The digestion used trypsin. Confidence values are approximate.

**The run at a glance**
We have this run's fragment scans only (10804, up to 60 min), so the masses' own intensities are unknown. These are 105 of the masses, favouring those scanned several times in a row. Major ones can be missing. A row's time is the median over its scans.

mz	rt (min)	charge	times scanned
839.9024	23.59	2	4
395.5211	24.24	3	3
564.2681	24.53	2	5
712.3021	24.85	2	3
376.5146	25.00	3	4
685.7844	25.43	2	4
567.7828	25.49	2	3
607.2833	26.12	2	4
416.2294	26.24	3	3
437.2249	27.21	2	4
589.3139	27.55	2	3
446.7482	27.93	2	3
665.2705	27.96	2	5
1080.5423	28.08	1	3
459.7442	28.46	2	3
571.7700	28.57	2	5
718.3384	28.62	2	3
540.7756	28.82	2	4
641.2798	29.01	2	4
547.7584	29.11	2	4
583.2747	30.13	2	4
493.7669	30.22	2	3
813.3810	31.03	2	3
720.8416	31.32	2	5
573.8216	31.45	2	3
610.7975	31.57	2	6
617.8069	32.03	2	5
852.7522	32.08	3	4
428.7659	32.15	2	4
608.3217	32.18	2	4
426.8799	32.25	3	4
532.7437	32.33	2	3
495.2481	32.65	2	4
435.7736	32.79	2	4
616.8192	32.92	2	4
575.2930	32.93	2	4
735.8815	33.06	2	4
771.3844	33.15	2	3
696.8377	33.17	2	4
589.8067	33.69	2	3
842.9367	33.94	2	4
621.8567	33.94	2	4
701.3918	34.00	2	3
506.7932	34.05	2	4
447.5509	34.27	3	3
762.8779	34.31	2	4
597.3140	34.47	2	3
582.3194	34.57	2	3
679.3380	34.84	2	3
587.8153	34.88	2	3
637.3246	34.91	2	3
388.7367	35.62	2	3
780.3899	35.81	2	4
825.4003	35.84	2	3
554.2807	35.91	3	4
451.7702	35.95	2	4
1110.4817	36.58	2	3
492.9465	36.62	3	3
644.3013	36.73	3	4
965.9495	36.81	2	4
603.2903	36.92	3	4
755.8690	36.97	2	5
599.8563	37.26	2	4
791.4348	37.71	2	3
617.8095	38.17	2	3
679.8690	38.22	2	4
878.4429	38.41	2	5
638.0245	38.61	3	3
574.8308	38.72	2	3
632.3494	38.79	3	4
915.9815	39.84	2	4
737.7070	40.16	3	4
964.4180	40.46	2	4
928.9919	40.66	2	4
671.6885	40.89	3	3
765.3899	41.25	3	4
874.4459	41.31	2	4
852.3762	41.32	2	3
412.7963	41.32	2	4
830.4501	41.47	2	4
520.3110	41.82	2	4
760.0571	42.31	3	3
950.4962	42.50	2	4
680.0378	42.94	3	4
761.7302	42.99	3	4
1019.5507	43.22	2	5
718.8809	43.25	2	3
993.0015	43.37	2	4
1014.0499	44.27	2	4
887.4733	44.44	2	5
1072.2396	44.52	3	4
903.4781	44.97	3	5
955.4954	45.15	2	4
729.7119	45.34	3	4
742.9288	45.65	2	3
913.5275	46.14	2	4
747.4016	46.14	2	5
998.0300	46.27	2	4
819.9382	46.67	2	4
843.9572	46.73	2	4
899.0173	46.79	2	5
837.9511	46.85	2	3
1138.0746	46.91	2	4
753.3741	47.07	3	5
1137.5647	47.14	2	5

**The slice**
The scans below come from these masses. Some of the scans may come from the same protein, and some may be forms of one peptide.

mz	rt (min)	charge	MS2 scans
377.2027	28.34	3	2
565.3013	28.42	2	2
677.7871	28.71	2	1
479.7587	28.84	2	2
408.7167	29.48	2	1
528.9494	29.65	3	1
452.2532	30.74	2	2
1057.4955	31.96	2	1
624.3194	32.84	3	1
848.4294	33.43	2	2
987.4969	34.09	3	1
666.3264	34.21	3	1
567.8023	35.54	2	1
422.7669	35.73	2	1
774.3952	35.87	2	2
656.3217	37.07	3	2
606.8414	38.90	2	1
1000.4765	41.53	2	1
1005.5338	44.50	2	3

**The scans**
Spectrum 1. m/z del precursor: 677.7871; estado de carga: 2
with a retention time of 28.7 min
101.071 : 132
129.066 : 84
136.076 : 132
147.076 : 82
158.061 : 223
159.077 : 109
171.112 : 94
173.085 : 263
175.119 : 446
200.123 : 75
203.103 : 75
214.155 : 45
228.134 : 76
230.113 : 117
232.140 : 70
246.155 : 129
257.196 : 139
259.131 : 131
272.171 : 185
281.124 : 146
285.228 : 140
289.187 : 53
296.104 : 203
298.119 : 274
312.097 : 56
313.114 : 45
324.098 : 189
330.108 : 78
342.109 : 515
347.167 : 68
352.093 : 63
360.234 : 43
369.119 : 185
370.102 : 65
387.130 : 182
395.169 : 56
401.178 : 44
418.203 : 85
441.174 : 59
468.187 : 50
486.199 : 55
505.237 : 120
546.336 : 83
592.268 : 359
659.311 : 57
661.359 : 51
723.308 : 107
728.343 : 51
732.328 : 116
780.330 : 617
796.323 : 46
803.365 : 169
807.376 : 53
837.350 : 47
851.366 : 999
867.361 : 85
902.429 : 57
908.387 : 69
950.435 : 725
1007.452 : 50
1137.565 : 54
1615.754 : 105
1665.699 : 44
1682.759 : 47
Interpretation: no reliable match

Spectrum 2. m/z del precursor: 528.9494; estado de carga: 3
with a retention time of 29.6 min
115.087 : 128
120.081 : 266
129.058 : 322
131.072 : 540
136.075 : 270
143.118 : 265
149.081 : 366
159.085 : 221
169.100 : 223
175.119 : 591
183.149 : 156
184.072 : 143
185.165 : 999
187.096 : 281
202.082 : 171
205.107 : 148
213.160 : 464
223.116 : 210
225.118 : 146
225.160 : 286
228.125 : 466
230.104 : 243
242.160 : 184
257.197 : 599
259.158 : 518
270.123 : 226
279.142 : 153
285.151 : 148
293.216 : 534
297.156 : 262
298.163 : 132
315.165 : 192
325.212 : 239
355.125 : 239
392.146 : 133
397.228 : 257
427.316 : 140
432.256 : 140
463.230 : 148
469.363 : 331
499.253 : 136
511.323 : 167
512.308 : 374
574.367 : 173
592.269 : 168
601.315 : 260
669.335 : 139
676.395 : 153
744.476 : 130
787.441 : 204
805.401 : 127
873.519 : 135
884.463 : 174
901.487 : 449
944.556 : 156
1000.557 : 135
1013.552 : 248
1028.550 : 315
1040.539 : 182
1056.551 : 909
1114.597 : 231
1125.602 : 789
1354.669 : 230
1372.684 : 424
Interpretation: LVEENVNNQLREK (confident, 99%)
Identified fragments: 185.165 a2, 213.160 b2, 432.256 y3, 787.441 y6, 884.463 y7-17, 901.487 y7, 1000.557 y8, 1114.597 y9, 1354.669 y11-18, 1372.684 y11

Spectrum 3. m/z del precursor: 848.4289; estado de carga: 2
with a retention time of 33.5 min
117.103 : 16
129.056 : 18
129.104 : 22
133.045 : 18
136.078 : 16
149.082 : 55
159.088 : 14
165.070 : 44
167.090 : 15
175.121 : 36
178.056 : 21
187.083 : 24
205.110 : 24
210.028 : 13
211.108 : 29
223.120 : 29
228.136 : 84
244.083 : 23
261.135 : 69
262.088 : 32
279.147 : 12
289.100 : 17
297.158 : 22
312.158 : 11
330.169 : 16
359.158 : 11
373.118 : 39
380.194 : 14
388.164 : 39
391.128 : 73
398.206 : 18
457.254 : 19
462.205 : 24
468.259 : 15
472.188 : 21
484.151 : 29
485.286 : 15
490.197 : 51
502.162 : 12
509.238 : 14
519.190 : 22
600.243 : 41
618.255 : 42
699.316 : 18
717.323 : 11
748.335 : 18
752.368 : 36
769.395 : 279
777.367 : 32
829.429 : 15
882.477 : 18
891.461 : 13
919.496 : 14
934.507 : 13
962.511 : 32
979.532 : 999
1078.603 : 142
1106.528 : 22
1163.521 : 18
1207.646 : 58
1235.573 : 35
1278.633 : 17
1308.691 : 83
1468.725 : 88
Interpretation: VQC(+57.02)TEVPIPNTGPQR (confident, 99%)
Identified fragments: 175.121 y1, 211.108 b2-17, 228.136 b2, 262.088 int. C(+57.02)T, 373.118 int. C(+57.02)TE-18, 388.164 b3, 391.128 int. C(+57.02)TE, 457.254 y4, 472.188 b4-17, 490.197 int. C(+57.02)TEV, 519.190 int. QC(+57.02)TE, 600.243 b5-18, 618.255 b5, 699.316 b6-18, 717.323 b6, 752.368 y7-17, 769.395 y7, 882.477 y8, 962.511 y9-17, 979.532 y9, 1078.603 y10, 1207.646 y11, 1308.691 y12, 1468.725 y13

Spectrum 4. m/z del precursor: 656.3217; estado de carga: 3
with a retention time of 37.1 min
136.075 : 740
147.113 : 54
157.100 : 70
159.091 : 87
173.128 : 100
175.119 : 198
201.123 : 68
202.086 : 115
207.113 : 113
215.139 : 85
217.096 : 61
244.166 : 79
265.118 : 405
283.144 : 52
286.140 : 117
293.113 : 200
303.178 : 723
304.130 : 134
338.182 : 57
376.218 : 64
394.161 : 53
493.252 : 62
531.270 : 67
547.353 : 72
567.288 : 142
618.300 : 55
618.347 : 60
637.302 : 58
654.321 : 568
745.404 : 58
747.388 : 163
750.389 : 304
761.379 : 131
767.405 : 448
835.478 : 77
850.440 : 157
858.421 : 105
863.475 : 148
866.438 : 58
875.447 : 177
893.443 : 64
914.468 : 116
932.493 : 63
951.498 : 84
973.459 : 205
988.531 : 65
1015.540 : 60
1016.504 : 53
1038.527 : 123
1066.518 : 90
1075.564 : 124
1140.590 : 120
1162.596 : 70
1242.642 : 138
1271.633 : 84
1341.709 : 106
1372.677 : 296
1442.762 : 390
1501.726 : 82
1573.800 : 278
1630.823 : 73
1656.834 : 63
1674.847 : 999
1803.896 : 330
Interpretation: YETMTVLRPDITEDQR (confident, 99%)
Identified fragments: 136.075 Imm-Y, 173.128 int. TV-28, 175.119 y1, 201.123 int. TV, 215.139 int. IT, 265.118 a2, 293.113 b2, 303.178 y2, 394.161 b3, 761.379 y6, 893.443 y15-18(2+), 973.459 y8, 1242.642 y10, 1341.709 y11, 1442.762 y12, 1573.800 y13, 1656.834 y14-18, 1674.847 y14, 1803.896 y15
Apparently also in the isolation window: FSSLQEELSAAK, charge 2, m/z 655.33; its peaks: 147.113 y1, 376.218 y4, 618.347 y6, 747.388 y7, 875.447 y8, 988.531 y9, 1075.564 y10, 1162.596 y11

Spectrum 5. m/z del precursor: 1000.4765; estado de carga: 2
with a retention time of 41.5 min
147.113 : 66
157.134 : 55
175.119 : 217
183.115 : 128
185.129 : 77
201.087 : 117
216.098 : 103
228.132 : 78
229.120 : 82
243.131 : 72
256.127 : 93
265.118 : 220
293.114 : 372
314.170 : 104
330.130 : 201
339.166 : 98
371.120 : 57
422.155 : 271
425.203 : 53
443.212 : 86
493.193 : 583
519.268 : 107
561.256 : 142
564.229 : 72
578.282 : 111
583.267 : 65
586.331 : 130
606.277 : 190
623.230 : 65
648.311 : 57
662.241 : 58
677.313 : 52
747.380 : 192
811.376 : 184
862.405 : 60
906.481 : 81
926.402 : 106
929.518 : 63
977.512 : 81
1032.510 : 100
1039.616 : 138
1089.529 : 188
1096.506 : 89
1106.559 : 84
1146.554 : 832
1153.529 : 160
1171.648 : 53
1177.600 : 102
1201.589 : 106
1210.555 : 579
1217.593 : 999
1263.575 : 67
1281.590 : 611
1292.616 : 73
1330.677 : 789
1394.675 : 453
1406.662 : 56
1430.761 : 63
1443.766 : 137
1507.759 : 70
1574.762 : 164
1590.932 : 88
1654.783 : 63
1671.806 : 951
Interpretation: YEEAIIAGGGLDVEM(+15.99)FNR (confident, 99%)
Identified fragments: 175.119 y1, 228.132 int. GGL, 265.118 a2, 293.114 b2, 314.170 int. EAI, 330.130 int. EEA, 422.155 b3, 443.212 int. EEAI, 493.193 b4, 519.268 y4-64, 578.282 a5, 583.267 y4, 606.277 b5, 648.311 y5-64, 747.380 y6-64, 811.376 y6, 862.405 y7-64, 926.402 y7, 1032.510 y9-64, 1089.529 y10-64, 1096.506 y9, 1146.554 y11-64, 1153.529 y10, 1210.555 y11, 1217.593 y12-64, 1263.575 y12-18, 1281.590 y12, 1330.677 y13-64, 1394.675 y13, 1443.766 y14-64, 1507.759 y14

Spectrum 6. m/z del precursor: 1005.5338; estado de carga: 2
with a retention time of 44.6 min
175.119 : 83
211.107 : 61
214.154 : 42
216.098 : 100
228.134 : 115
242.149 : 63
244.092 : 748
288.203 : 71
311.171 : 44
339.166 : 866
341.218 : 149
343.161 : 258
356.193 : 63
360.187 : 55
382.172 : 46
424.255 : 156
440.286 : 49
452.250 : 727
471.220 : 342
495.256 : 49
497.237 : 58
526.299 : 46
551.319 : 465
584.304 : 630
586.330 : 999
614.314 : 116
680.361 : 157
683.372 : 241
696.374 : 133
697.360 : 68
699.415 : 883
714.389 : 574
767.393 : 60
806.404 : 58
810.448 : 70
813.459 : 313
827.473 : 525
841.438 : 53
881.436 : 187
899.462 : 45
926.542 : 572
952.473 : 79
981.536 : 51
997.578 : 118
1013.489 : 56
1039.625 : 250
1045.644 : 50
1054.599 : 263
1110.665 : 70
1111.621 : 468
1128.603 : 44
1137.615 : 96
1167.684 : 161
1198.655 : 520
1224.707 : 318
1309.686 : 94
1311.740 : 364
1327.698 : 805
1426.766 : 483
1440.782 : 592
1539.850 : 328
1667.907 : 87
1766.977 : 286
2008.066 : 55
Interpretation: unknown

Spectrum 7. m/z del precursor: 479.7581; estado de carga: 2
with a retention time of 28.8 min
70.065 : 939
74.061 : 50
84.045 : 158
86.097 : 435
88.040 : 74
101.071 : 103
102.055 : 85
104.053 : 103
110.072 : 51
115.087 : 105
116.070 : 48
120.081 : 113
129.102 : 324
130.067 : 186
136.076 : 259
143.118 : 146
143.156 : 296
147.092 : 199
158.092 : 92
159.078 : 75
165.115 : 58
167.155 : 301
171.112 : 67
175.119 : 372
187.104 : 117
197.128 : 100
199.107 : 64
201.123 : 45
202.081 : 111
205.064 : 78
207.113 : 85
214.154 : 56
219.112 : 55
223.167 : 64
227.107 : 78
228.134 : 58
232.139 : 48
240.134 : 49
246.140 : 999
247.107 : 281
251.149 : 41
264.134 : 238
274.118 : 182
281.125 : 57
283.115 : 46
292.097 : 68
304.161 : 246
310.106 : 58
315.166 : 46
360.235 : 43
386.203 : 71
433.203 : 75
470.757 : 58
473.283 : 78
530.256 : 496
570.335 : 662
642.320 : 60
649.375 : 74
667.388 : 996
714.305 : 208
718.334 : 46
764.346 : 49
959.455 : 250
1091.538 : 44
Interpretation: QYPPGLQR (confident, 98%)
Identified fragments: 70.065 Imm-P, 84.045 Imm-Q-17, 86.097 Imm-L/I, 101.071 a1, 136.076 Imm-Y, 158.092 y1-17, 175.119 y1, 264.134 a2, 274.118 b2-18, 470.757 precursor-18(2+), 473.283 y4, 570.335 y5, 667.388 y6

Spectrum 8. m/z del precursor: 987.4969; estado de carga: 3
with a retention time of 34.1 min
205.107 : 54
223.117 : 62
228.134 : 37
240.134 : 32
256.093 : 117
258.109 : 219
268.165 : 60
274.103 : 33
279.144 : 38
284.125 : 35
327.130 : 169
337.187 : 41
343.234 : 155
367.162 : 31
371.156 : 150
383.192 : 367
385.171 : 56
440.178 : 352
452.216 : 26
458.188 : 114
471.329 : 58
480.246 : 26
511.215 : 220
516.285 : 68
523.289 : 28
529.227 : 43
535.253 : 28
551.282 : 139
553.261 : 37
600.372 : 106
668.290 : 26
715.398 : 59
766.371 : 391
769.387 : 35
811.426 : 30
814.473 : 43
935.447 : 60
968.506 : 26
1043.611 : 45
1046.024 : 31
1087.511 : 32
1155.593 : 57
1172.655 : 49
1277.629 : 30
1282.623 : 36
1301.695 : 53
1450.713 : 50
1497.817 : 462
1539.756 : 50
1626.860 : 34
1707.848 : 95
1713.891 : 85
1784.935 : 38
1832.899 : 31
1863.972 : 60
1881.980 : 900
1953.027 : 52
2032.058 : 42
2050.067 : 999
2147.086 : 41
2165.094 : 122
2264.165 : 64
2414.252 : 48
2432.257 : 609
Interpretation: (+42.01)-AAADSAPAVDPAPASEPVEETKVDEKPVK (confident, 99%)
Identified fragments: 228.134 a3, 240.134 int. APA, 256.093 int. ADS-18, 258.109 int. AAD, 268.165 int. PAV, 274.103 int. ADS, 284.125 int. DPA, 337.187 int. PAPA, 343.234 y3, 371.156 b4, 383.192 int. PAVD, 385.171 int. PASE, 440.178 b5-18, 458.188 b5, 471.329 y4, 480.246 int. PAVDP, 511.215 b6-18, 529.227 b6, 551.282 int. PAVDPA, 553.261 int. PAPASE, 600.372 y5, 715.398 y6, 814.473 y7, 968.506 y18-17(2+), 1043.611 y9, 1172.655 y10, 1301.695 y11, 1497.817 y13, 1626.860 y14, 1713.891 y15, 1784.935 y16, 1863.972 y17-18, 1881.980 y17, 1953.027 y18, 2032.058 y19-18, 2050.067 y19, 2147.086 y20-18, 2165.094 y20, 2264.165 y21, 2414.252 y23-18, 2432.257 y23

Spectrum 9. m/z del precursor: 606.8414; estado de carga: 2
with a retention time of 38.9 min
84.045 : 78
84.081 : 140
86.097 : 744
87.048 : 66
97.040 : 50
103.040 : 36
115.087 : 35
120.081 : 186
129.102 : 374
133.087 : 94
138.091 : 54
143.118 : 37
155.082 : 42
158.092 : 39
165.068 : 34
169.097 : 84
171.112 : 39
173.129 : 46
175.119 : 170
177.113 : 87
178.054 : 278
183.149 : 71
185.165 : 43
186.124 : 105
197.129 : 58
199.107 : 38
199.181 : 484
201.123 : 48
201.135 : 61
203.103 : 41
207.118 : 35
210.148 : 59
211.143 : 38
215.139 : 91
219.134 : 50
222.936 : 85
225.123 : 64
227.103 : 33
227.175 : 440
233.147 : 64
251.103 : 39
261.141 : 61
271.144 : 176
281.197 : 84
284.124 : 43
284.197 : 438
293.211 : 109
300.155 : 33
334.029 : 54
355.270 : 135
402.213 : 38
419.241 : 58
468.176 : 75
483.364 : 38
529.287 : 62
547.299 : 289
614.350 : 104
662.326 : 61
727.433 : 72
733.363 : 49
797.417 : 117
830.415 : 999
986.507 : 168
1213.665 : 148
Interpretation: LLGVPADQPFR (confident, 99%)
Identified fragments: 84.045 Imm-Q-17, 86.097 Imm-L/I, 120.081 Imm-F, 143.118 int. LG-28, 158.092 y1-17, 169.097 int. PA, 171.112 int. LG, 175.119 y1, 197.129 int. VP, 199.181 a2, 227.175 b2, 284.124 int. PAD, 284.197 b3, 402.213 y3-17, 419.241 y3, 529.287 y4-18, 547.299 y4, 662.326 y5, 733.363 y6, 830.415 y7, 986.507 y9

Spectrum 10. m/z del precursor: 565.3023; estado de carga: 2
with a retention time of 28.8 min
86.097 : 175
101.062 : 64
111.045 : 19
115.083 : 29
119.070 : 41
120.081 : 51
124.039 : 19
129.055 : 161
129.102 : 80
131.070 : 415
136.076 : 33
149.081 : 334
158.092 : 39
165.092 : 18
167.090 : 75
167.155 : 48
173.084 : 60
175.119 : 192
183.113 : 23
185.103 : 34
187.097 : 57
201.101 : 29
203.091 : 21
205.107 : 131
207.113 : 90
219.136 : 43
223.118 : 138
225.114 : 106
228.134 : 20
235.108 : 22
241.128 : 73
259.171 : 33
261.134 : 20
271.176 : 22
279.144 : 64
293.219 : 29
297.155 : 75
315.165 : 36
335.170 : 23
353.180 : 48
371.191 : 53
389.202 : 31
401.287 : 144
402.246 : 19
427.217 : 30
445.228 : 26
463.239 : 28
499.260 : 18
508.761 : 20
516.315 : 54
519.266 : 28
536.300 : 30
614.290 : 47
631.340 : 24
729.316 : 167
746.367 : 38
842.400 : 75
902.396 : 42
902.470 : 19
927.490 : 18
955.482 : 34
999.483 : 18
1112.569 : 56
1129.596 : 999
Interpretation: LNRDDDIIR (confident, 99%)
Identified fragments: 86.097 Imm-L/I, 158.092 y1-17, 175.119 y1, 228.134 b2, 241.128 b4-18(2+), 271.176 y2-17, 401.287 y3, 499.260 b4, 508.761 y8(2+), 516.315 y4, 614.290 b5, 631.340 y5, 729.316 b6, 746.367 y6, 842.400 b7, 902.470 y7, 927.490 a8, 955.482 b8, 999.483 y8-17, 1129.596 precursor

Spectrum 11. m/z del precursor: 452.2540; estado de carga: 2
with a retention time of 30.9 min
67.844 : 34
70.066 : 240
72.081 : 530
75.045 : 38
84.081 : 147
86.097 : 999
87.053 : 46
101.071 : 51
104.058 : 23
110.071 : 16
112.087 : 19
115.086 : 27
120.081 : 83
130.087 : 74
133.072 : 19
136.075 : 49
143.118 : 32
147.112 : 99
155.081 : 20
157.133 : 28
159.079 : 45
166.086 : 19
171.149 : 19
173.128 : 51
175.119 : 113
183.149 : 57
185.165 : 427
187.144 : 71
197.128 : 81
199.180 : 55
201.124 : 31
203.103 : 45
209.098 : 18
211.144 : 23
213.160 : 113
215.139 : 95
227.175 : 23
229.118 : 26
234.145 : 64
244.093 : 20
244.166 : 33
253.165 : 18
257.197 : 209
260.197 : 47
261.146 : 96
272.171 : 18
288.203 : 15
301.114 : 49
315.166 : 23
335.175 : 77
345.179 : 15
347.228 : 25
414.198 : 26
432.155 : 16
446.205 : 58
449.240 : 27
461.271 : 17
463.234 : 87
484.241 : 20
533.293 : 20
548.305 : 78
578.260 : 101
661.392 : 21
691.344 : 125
Interpretation: VLIDQGMK (confident, 99%)
Identified fragments: 72.081 Imm-V, 84.081 Imm-K-17, 86.097 Imm-L/I, 101.071 Imm-Q, 130.087 y1-17, 147.112 y1, 185.165 a2, 199.180 int. LI-28, 201.124 int. ID-28, 213.160 b2, 227.175 int. LI, 229.118 int. ID, 244.093 int. DQ, 301.114 int. DQG, 335.175 y3, 414.198 int. IDQG, 432.155 int. DQGM, 446.205 y4-17, 463.234 y4, 578.260 y5, 691.344 y6

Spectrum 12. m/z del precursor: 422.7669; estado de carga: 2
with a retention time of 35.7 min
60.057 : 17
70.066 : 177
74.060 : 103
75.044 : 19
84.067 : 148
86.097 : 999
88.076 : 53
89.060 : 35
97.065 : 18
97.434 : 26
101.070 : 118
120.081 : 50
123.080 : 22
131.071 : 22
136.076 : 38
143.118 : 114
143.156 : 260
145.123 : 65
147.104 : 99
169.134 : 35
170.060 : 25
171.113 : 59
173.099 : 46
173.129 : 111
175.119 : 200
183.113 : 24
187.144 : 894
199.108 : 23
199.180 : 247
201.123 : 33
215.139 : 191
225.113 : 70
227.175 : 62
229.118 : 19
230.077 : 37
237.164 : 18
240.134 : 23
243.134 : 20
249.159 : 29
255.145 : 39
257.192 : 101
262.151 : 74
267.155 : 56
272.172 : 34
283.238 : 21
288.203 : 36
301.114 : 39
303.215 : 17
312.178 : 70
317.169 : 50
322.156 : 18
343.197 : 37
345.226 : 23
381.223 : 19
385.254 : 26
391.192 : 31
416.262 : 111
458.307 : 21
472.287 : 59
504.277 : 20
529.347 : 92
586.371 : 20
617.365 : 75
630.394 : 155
Interpretation: TLTIQLR (confident, 99%)
Identified fragments: 74.060 a1, 86.097 Imm-L/I, 101.070 Imm-Q, 175.119 y1, 187.144 a2, 215.139 b2, 288.203 y2, 343.197 int. TIQ, 416.262 y3, 529.347 y4, 630.394 y5

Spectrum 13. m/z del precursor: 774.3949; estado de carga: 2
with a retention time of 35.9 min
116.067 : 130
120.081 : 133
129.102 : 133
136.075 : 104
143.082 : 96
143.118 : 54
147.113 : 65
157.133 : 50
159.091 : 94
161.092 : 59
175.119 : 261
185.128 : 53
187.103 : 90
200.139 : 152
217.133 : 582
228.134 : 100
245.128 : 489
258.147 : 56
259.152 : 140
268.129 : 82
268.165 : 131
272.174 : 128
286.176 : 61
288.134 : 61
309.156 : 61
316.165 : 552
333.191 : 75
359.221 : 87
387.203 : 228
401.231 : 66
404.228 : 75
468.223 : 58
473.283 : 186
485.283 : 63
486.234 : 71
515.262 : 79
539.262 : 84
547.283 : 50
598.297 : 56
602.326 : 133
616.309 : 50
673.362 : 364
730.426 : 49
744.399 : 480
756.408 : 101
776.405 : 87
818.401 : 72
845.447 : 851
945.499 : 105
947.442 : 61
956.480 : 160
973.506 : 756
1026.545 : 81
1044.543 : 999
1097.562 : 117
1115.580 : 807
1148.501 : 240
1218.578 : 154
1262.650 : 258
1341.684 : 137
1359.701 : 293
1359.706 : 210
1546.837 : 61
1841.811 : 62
Interpretation: STPFAAQTAAENAIR (confident, 99%)
Identified fragments: 120.081 Imm-F, 143.082 int. AA, 157.133 int. AI-28, 161.092 a2, 175.119 y1, 185.128 int. AI, 217.133 int. PF-28, 245.128 int. PF, 258.147 a3, 268.129 b3-18, 316.165 int. PFA, 387.203 int. PFAA, 473.283 y4, 486.234 b5-18, 515.262 int. PFAAQ, 602.326 y5, 616.309 int. PFAAQT, 673.362 y6, 744.399 y7, 845.447 y8, 956.480 y9-17, 973.506 y9, 1044.543 y10, 1097.562 y11-18, 1115.580 y11, 1262.650 y12, 1341.684 y13-18, 1359.701 y13

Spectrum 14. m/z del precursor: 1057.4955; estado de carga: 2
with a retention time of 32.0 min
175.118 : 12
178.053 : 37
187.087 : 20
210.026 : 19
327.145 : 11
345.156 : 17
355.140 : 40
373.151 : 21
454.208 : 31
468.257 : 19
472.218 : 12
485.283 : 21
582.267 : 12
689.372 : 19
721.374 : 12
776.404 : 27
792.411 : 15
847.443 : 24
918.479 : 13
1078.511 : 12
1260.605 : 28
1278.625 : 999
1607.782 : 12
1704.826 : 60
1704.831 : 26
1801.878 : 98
Interpretation: none found

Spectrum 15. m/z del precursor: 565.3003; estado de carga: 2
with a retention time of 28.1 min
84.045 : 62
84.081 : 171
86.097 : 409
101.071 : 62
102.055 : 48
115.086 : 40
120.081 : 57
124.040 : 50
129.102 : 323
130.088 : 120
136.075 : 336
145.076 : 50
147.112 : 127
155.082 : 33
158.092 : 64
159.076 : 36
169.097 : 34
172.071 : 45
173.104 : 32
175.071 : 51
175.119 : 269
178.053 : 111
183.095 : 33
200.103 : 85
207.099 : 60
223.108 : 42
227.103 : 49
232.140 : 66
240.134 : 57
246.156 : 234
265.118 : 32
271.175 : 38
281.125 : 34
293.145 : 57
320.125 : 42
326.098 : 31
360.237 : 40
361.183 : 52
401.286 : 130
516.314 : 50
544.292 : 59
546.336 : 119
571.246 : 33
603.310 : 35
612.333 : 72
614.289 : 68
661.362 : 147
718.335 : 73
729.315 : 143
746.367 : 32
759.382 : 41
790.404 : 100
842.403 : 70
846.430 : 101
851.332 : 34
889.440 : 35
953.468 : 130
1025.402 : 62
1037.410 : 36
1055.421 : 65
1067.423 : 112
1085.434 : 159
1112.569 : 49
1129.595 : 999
The same precursor as scan 10. Recurring here: that scan's b5, b6, b7, y1, y3, y4 and y6.
Interpretation: LNRDDDIIR (confident, 99%)
Identified fragments: 86.097 Imm-L/I, 158.092 y1-17, 175.119 y1, 271.175 y2-17, 401.286 y3, 516.314 y4, 614.289 b5, 729.315 b6, 746.367 y6, 842.403 b7, 1129.595 precursor

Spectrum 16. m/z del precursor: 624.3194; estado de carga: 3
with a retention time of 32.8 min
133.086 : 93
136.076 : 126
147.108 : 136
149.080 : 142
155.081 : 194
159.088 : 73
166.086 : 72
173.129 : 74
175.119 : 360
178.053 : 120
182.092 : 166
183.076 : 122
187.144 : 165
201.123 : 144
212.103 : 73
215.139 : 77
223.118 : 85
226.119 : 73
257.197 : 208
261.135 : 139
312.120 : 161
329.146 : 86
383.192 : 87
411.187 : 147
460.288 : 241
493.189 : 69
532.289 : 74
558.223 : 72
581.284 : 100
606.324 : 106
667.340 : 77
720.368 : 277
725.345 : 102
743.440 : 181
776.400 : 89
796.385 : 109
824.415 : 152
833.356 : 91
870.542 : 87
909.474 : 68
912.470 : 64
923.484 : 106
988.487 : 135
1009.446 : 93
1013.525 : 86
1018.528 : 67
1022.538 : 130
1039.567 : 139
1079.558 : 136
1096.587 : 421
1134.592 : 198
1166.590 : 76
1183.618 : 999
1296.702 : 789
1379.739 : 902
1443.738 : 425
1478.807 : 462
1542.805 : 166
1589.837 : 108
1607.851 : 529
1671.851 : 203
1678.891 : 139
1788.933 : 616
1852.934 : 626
Interpretation: QAEVM(+15.99)ISGPGPGRDTALR (confident, 99%)
Identified fragments: 175.119 y1, 182.092 b2-18, 183.076 b2-17, 212.103 int. GPG, 312.120 b3-17, 329.146 b3, 411.187 b4-17, 460.288 y4, 558.223 b5-17, 1022.538 y10-17, 1039.567 y10, 1079.558 y11-17, 1096.587 y11, 1166.590 y12-17, 1183.618 y12, 1296.702 y13, 1379.739 y14-64, 1443.738 y14, 1478.807 y15-64, 1542.805 y15, 1607.851 y16-64, 1671.851 y16, 1678.891 y17-64

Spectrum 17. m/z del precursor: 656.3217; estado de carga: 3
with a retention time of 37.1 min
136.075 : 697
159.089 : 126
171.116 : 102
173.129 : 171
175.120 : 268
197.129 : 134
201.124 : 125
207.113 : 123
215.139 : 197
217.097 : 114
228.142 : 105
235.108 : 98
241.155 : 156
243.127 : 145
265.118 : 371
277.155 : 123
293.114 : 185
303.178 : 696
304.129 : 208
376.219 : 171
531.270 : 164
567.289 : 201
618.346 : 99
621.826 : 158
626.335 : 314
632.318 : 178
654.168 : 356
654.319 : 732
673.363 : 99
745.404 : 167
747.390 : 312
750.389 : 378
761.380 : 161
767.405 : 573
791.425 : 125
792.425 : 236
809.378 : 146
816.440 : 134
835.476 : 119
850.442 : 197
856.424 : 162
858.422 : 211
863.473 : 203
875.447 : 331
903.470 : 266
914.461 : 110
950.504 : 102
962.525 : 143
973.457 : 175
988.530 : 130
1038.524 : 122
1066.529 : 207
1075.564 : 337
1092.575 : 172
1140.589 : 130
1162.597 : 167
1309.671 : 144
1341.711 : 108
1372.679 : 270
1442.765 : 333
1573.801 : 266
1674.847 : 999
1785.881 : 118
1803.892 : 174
Same precursor as scan 4 and at about the same time. Shared peaks include that scan's y2, y6, y8, y11, y12, y13, y14 and y15.
Interpretation: YETMTVLRPDITEDQR (confident, 99%)
Identified fragments: 136.075 Imm-Y, 175.120 y1, 265.118 a2, 293.114 b2, 303.178 y2, 621.826 y10(2+), 761.380 y6, 973.457 y8, 1341.711 y11, 1442.765 y12, 1573.801 y13, 1674.847 y14, 1785.881 y15-18, 1803.892 y15
Apparently also in the isolation window: FSSLQEELSAAK, charge 2, m/z 655.33; its peaks: 235.108 b2, 376.219 y4, 618.346 y6, 747.390 y7, 875.447 y8, 988.530 y9, 1075.564 y10, 1162.597 y11

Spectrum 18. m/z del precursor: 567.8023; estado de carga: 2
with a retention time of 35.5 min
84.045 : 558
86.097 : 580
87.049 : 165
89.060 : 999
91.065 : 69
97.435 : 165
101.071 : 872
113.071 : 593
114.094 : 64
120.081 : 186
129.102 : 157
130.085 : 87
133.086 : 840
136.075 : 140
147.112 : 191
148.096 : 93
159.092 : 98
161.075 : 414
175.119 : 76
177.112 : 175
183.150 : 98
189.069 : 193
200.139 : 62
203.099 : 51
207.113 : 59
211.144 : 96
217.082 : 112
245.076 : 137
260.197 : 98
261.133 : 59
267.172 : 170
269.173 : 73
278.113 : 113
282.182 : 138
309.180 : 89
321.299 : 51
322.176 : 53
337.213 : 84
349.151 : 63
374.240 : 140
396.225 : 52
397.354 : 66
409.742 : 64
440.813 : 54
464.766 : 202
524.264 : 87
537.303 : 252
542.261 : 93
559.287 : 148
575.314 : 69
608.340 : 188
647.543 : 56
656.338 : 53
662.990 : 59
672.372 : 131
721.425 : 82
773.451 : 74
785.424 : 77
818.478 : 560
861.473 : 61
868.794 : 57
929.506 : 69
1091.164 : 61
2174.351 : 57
Interpretation: GMQPLAYNIK (confident, 99%)
Identified fragments: 84.045 Imm-Q-17, 86.097 Imm-L/I, 101.071 Imm-Q, 129.102 y1-18, 130.085 y1-17, 136.075 Imm-Y, 147.112 y1, 161.075 a2, 189.069 b2, 260.197 y2, 282.182 int. PLA, 349.151 int. AYN, 374.240 y3, 409.742 y7(2+), 537.303 y4, 559.287 precursor-17(2+), 608.340 y5, 672.372 int. PLAYNI, 721.425 y6, 818.478 y7, 929.506 y8-17

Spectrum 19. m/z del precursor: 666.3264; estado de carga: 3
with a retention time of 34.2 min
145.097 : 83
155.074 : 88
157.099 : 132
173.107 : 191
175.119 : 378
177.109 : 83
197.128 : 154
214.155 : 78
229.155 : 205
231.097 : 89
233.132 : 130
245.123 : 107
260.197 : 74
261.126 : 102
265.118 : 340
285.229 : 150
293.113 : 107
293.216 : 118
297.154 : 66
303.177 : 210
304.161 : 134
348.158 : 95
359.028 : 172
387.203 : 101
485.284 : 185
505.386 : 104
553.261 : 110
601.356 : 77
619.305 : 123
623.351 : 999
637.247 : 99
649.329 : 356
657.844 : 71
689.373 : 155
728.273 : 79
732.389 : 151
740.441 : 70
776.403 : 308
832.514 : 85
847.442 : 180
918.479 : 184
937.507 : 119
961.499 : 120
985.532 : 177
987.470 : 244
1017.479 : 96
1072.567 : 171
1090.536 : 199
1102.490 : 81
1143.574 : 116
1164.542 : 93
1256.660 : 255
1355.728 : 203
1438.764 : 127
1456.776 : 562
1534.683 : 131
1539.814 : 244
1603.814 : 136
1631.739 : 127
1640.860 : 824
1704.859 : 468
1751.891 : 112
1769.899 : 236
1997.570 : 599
Interpretation: YETM(+15.99)TVLRPDITEEQR (confident, 99%)
Identified fragments: 175.119 y1, 265.118 a2, 293.113 b2, 303.177 y2, 348.158 int. M(+15.99)TV, 987.470 y8, 1143.574 y9, 1256.660 y10, 1355.728 y11, 1438.764 y12-18, 1456.776 y12, 1539.814 y13-64, 1603.814 y13, 1640.860 y14-64, 1704.859 y14, 1769.899 y15-64

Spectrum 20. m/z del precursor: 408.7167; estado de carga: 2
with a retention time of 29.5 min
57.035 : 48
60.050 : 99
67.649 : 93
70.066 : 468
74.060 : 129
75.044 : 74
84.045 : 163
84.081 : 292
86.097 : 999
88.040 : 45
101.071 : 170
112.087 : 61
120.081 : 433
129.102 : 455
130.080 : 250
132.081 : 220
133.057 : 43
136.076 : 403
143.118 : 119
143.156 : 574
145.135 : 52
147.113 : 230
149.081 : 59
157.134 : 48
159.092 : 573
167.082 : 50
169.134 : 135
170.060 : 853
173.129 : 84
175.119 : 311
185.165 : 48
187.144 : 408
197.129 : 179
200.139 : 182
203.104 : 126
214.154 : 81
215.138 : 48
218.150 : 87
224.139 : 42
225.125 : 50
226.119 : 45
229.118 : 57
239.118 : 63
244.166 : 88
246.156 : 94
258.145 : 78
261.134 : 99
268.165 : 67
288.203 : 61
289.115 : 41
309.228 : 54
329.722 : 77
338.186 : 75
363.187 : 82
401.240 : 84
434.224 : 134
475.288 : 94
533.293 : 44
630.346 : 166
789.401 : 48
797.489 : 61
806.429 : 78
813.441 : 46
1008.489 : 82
Interpretation: WPVASEK (confident, 99%)
Identified fragments: 70.066 Imm-P, 84.045 Imm-E-18, 84.081 Imm-K-17, 129.102 y1-18, 147.113 y1, 159.092 Imm-W, 258.145 y2-18, 363.187 y3, 434.224 y4, 533.293 y5, 630.346 y6

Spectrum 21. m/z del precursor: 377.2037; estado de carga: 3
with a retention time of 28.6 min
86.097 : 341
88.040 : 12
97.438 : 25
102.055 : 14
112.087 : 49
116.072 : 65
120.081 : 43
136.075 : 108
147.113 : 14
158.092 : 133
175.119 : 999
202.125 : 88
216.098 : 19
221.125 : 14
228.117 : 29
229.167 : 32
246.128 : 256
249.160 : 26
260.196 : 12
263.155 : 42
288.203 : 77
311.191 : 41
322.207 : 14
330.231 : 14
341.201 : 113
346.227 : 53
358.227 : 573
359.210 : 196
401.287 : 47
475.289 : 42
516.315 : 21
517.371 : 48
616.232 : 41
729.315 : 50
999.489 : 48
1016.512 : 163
The same neutral mass as scan 10, at another charge and at about the same time. The peaks in common include scan 10's b6, y1, y3 and y4.
Interpretation: LNRDDDIIR (confident, 99%)
Identified fragments: 86.097 Imm-L/I, 88.040 Imm-D, 112.087 Imm-R-17, 158.092 y1-17, 175.119 y1, 288.203 y2, 401.287 y3, 516.315 y4, 729.315 b6, 999.489 y8-17, 1016.512 y8

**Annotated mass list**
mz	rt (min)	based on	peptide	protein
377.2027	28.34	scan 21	LNRDDDIIR	Plastid ribosomal protein S6 (A0A2K1JDI7)
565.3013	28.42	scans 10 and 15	LNRDDDIIR	Plastid ribosomal protein S6 (A0A2K1JDI7)
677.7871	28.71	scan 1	not assigned	-
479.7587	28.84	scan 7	QYPPGLQR	Plastid ribosomal protein S6 (A0A2K1JDI7)
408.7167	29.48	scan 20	WPVASEK	Alpha/beta hydrolase fold-5 domain-containing protein (A0A2K1KHY0)
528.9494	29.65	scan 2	LVEENVNNQLREK	Eukaryotic translation initiation factor 3 subunit L (A9TY01)
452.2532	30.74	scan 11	VLIDQGMK	rps11
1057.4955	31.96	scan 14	not assigned	-
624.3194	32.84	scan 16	QAEVM(+15.99)ISGPGPGRDTALR	rps11
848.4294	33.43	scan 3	VQC(+57.02)TEVPIPNTGPQR	Alpha/beta hydrolase fold-5 domain-containing protein (A0A2K1KHY0)
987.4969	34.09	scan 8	(+42.01)-AAADSAPAVDPAPASEPVEETKVDEKPVK	H15 domain-containing protein (A9SF83)
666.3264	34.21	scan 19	YETM(+15.99)TVLRPDITEEQR	a variant or close relative of Plastid ribosomal protein S6 (A0A2K1JDI7)
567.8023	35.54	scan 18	GMQPLAYNIK	Plastid ribosomal protein S6 (A0A2K1JDI7)
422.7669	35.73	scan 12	TLTIQLR	H15 domain-containing protein (A9SF83)
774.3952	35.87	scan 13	STPFAAQTAAENAIR	rps11
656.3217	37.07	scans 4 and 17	YETMTVLRPDITEDQR	Plastid ribosomal protein S6 (A0A2K1JDI7)
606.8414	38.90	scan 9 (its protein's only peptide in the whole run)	LLGVPADQPFR	Uncharacterized protein (A0A2K1IJV1) (rests on one peptide)
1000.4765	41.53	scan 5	YEEAIIAGGGLDVEM(+15.99)FNR	Plastid ribosomal protein S6 (A0A2K1JDI7)
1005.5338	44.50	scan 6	not assigned	-

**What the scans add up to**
- Scans 3 and 20: 2 peptides of Alpha/beta hydrolase fold-5 domain-containing protein (LOC112282501, A0A2K1KHY0, Physcomitrium patens). These scans cover residues 260-266 and 292-306 of its 604 residues.
- Scans 4, 5, 7, 10, 15, 17, 18, 19 and 21: 6 peptides of Plastid ribosomal protein S6 (LOC112292745, A0A2K1JDI7, Physcomitrium patens) or of its close relatives.
- Scans 8 and 12: 2 peptides of H15 domain-containing protein (LOC112282747, A9SF83, Physcomitrium patens). These scans cover residues 2-30 and 104-110 of its 292 residues.
- Scans 11, 13 and 16: 3 peptides of Small ribosomal subunit protein uS11c (rps11, Q6YXJ8, Physcomitrium patens). These scans cover residues 59-99 of its 130 residues.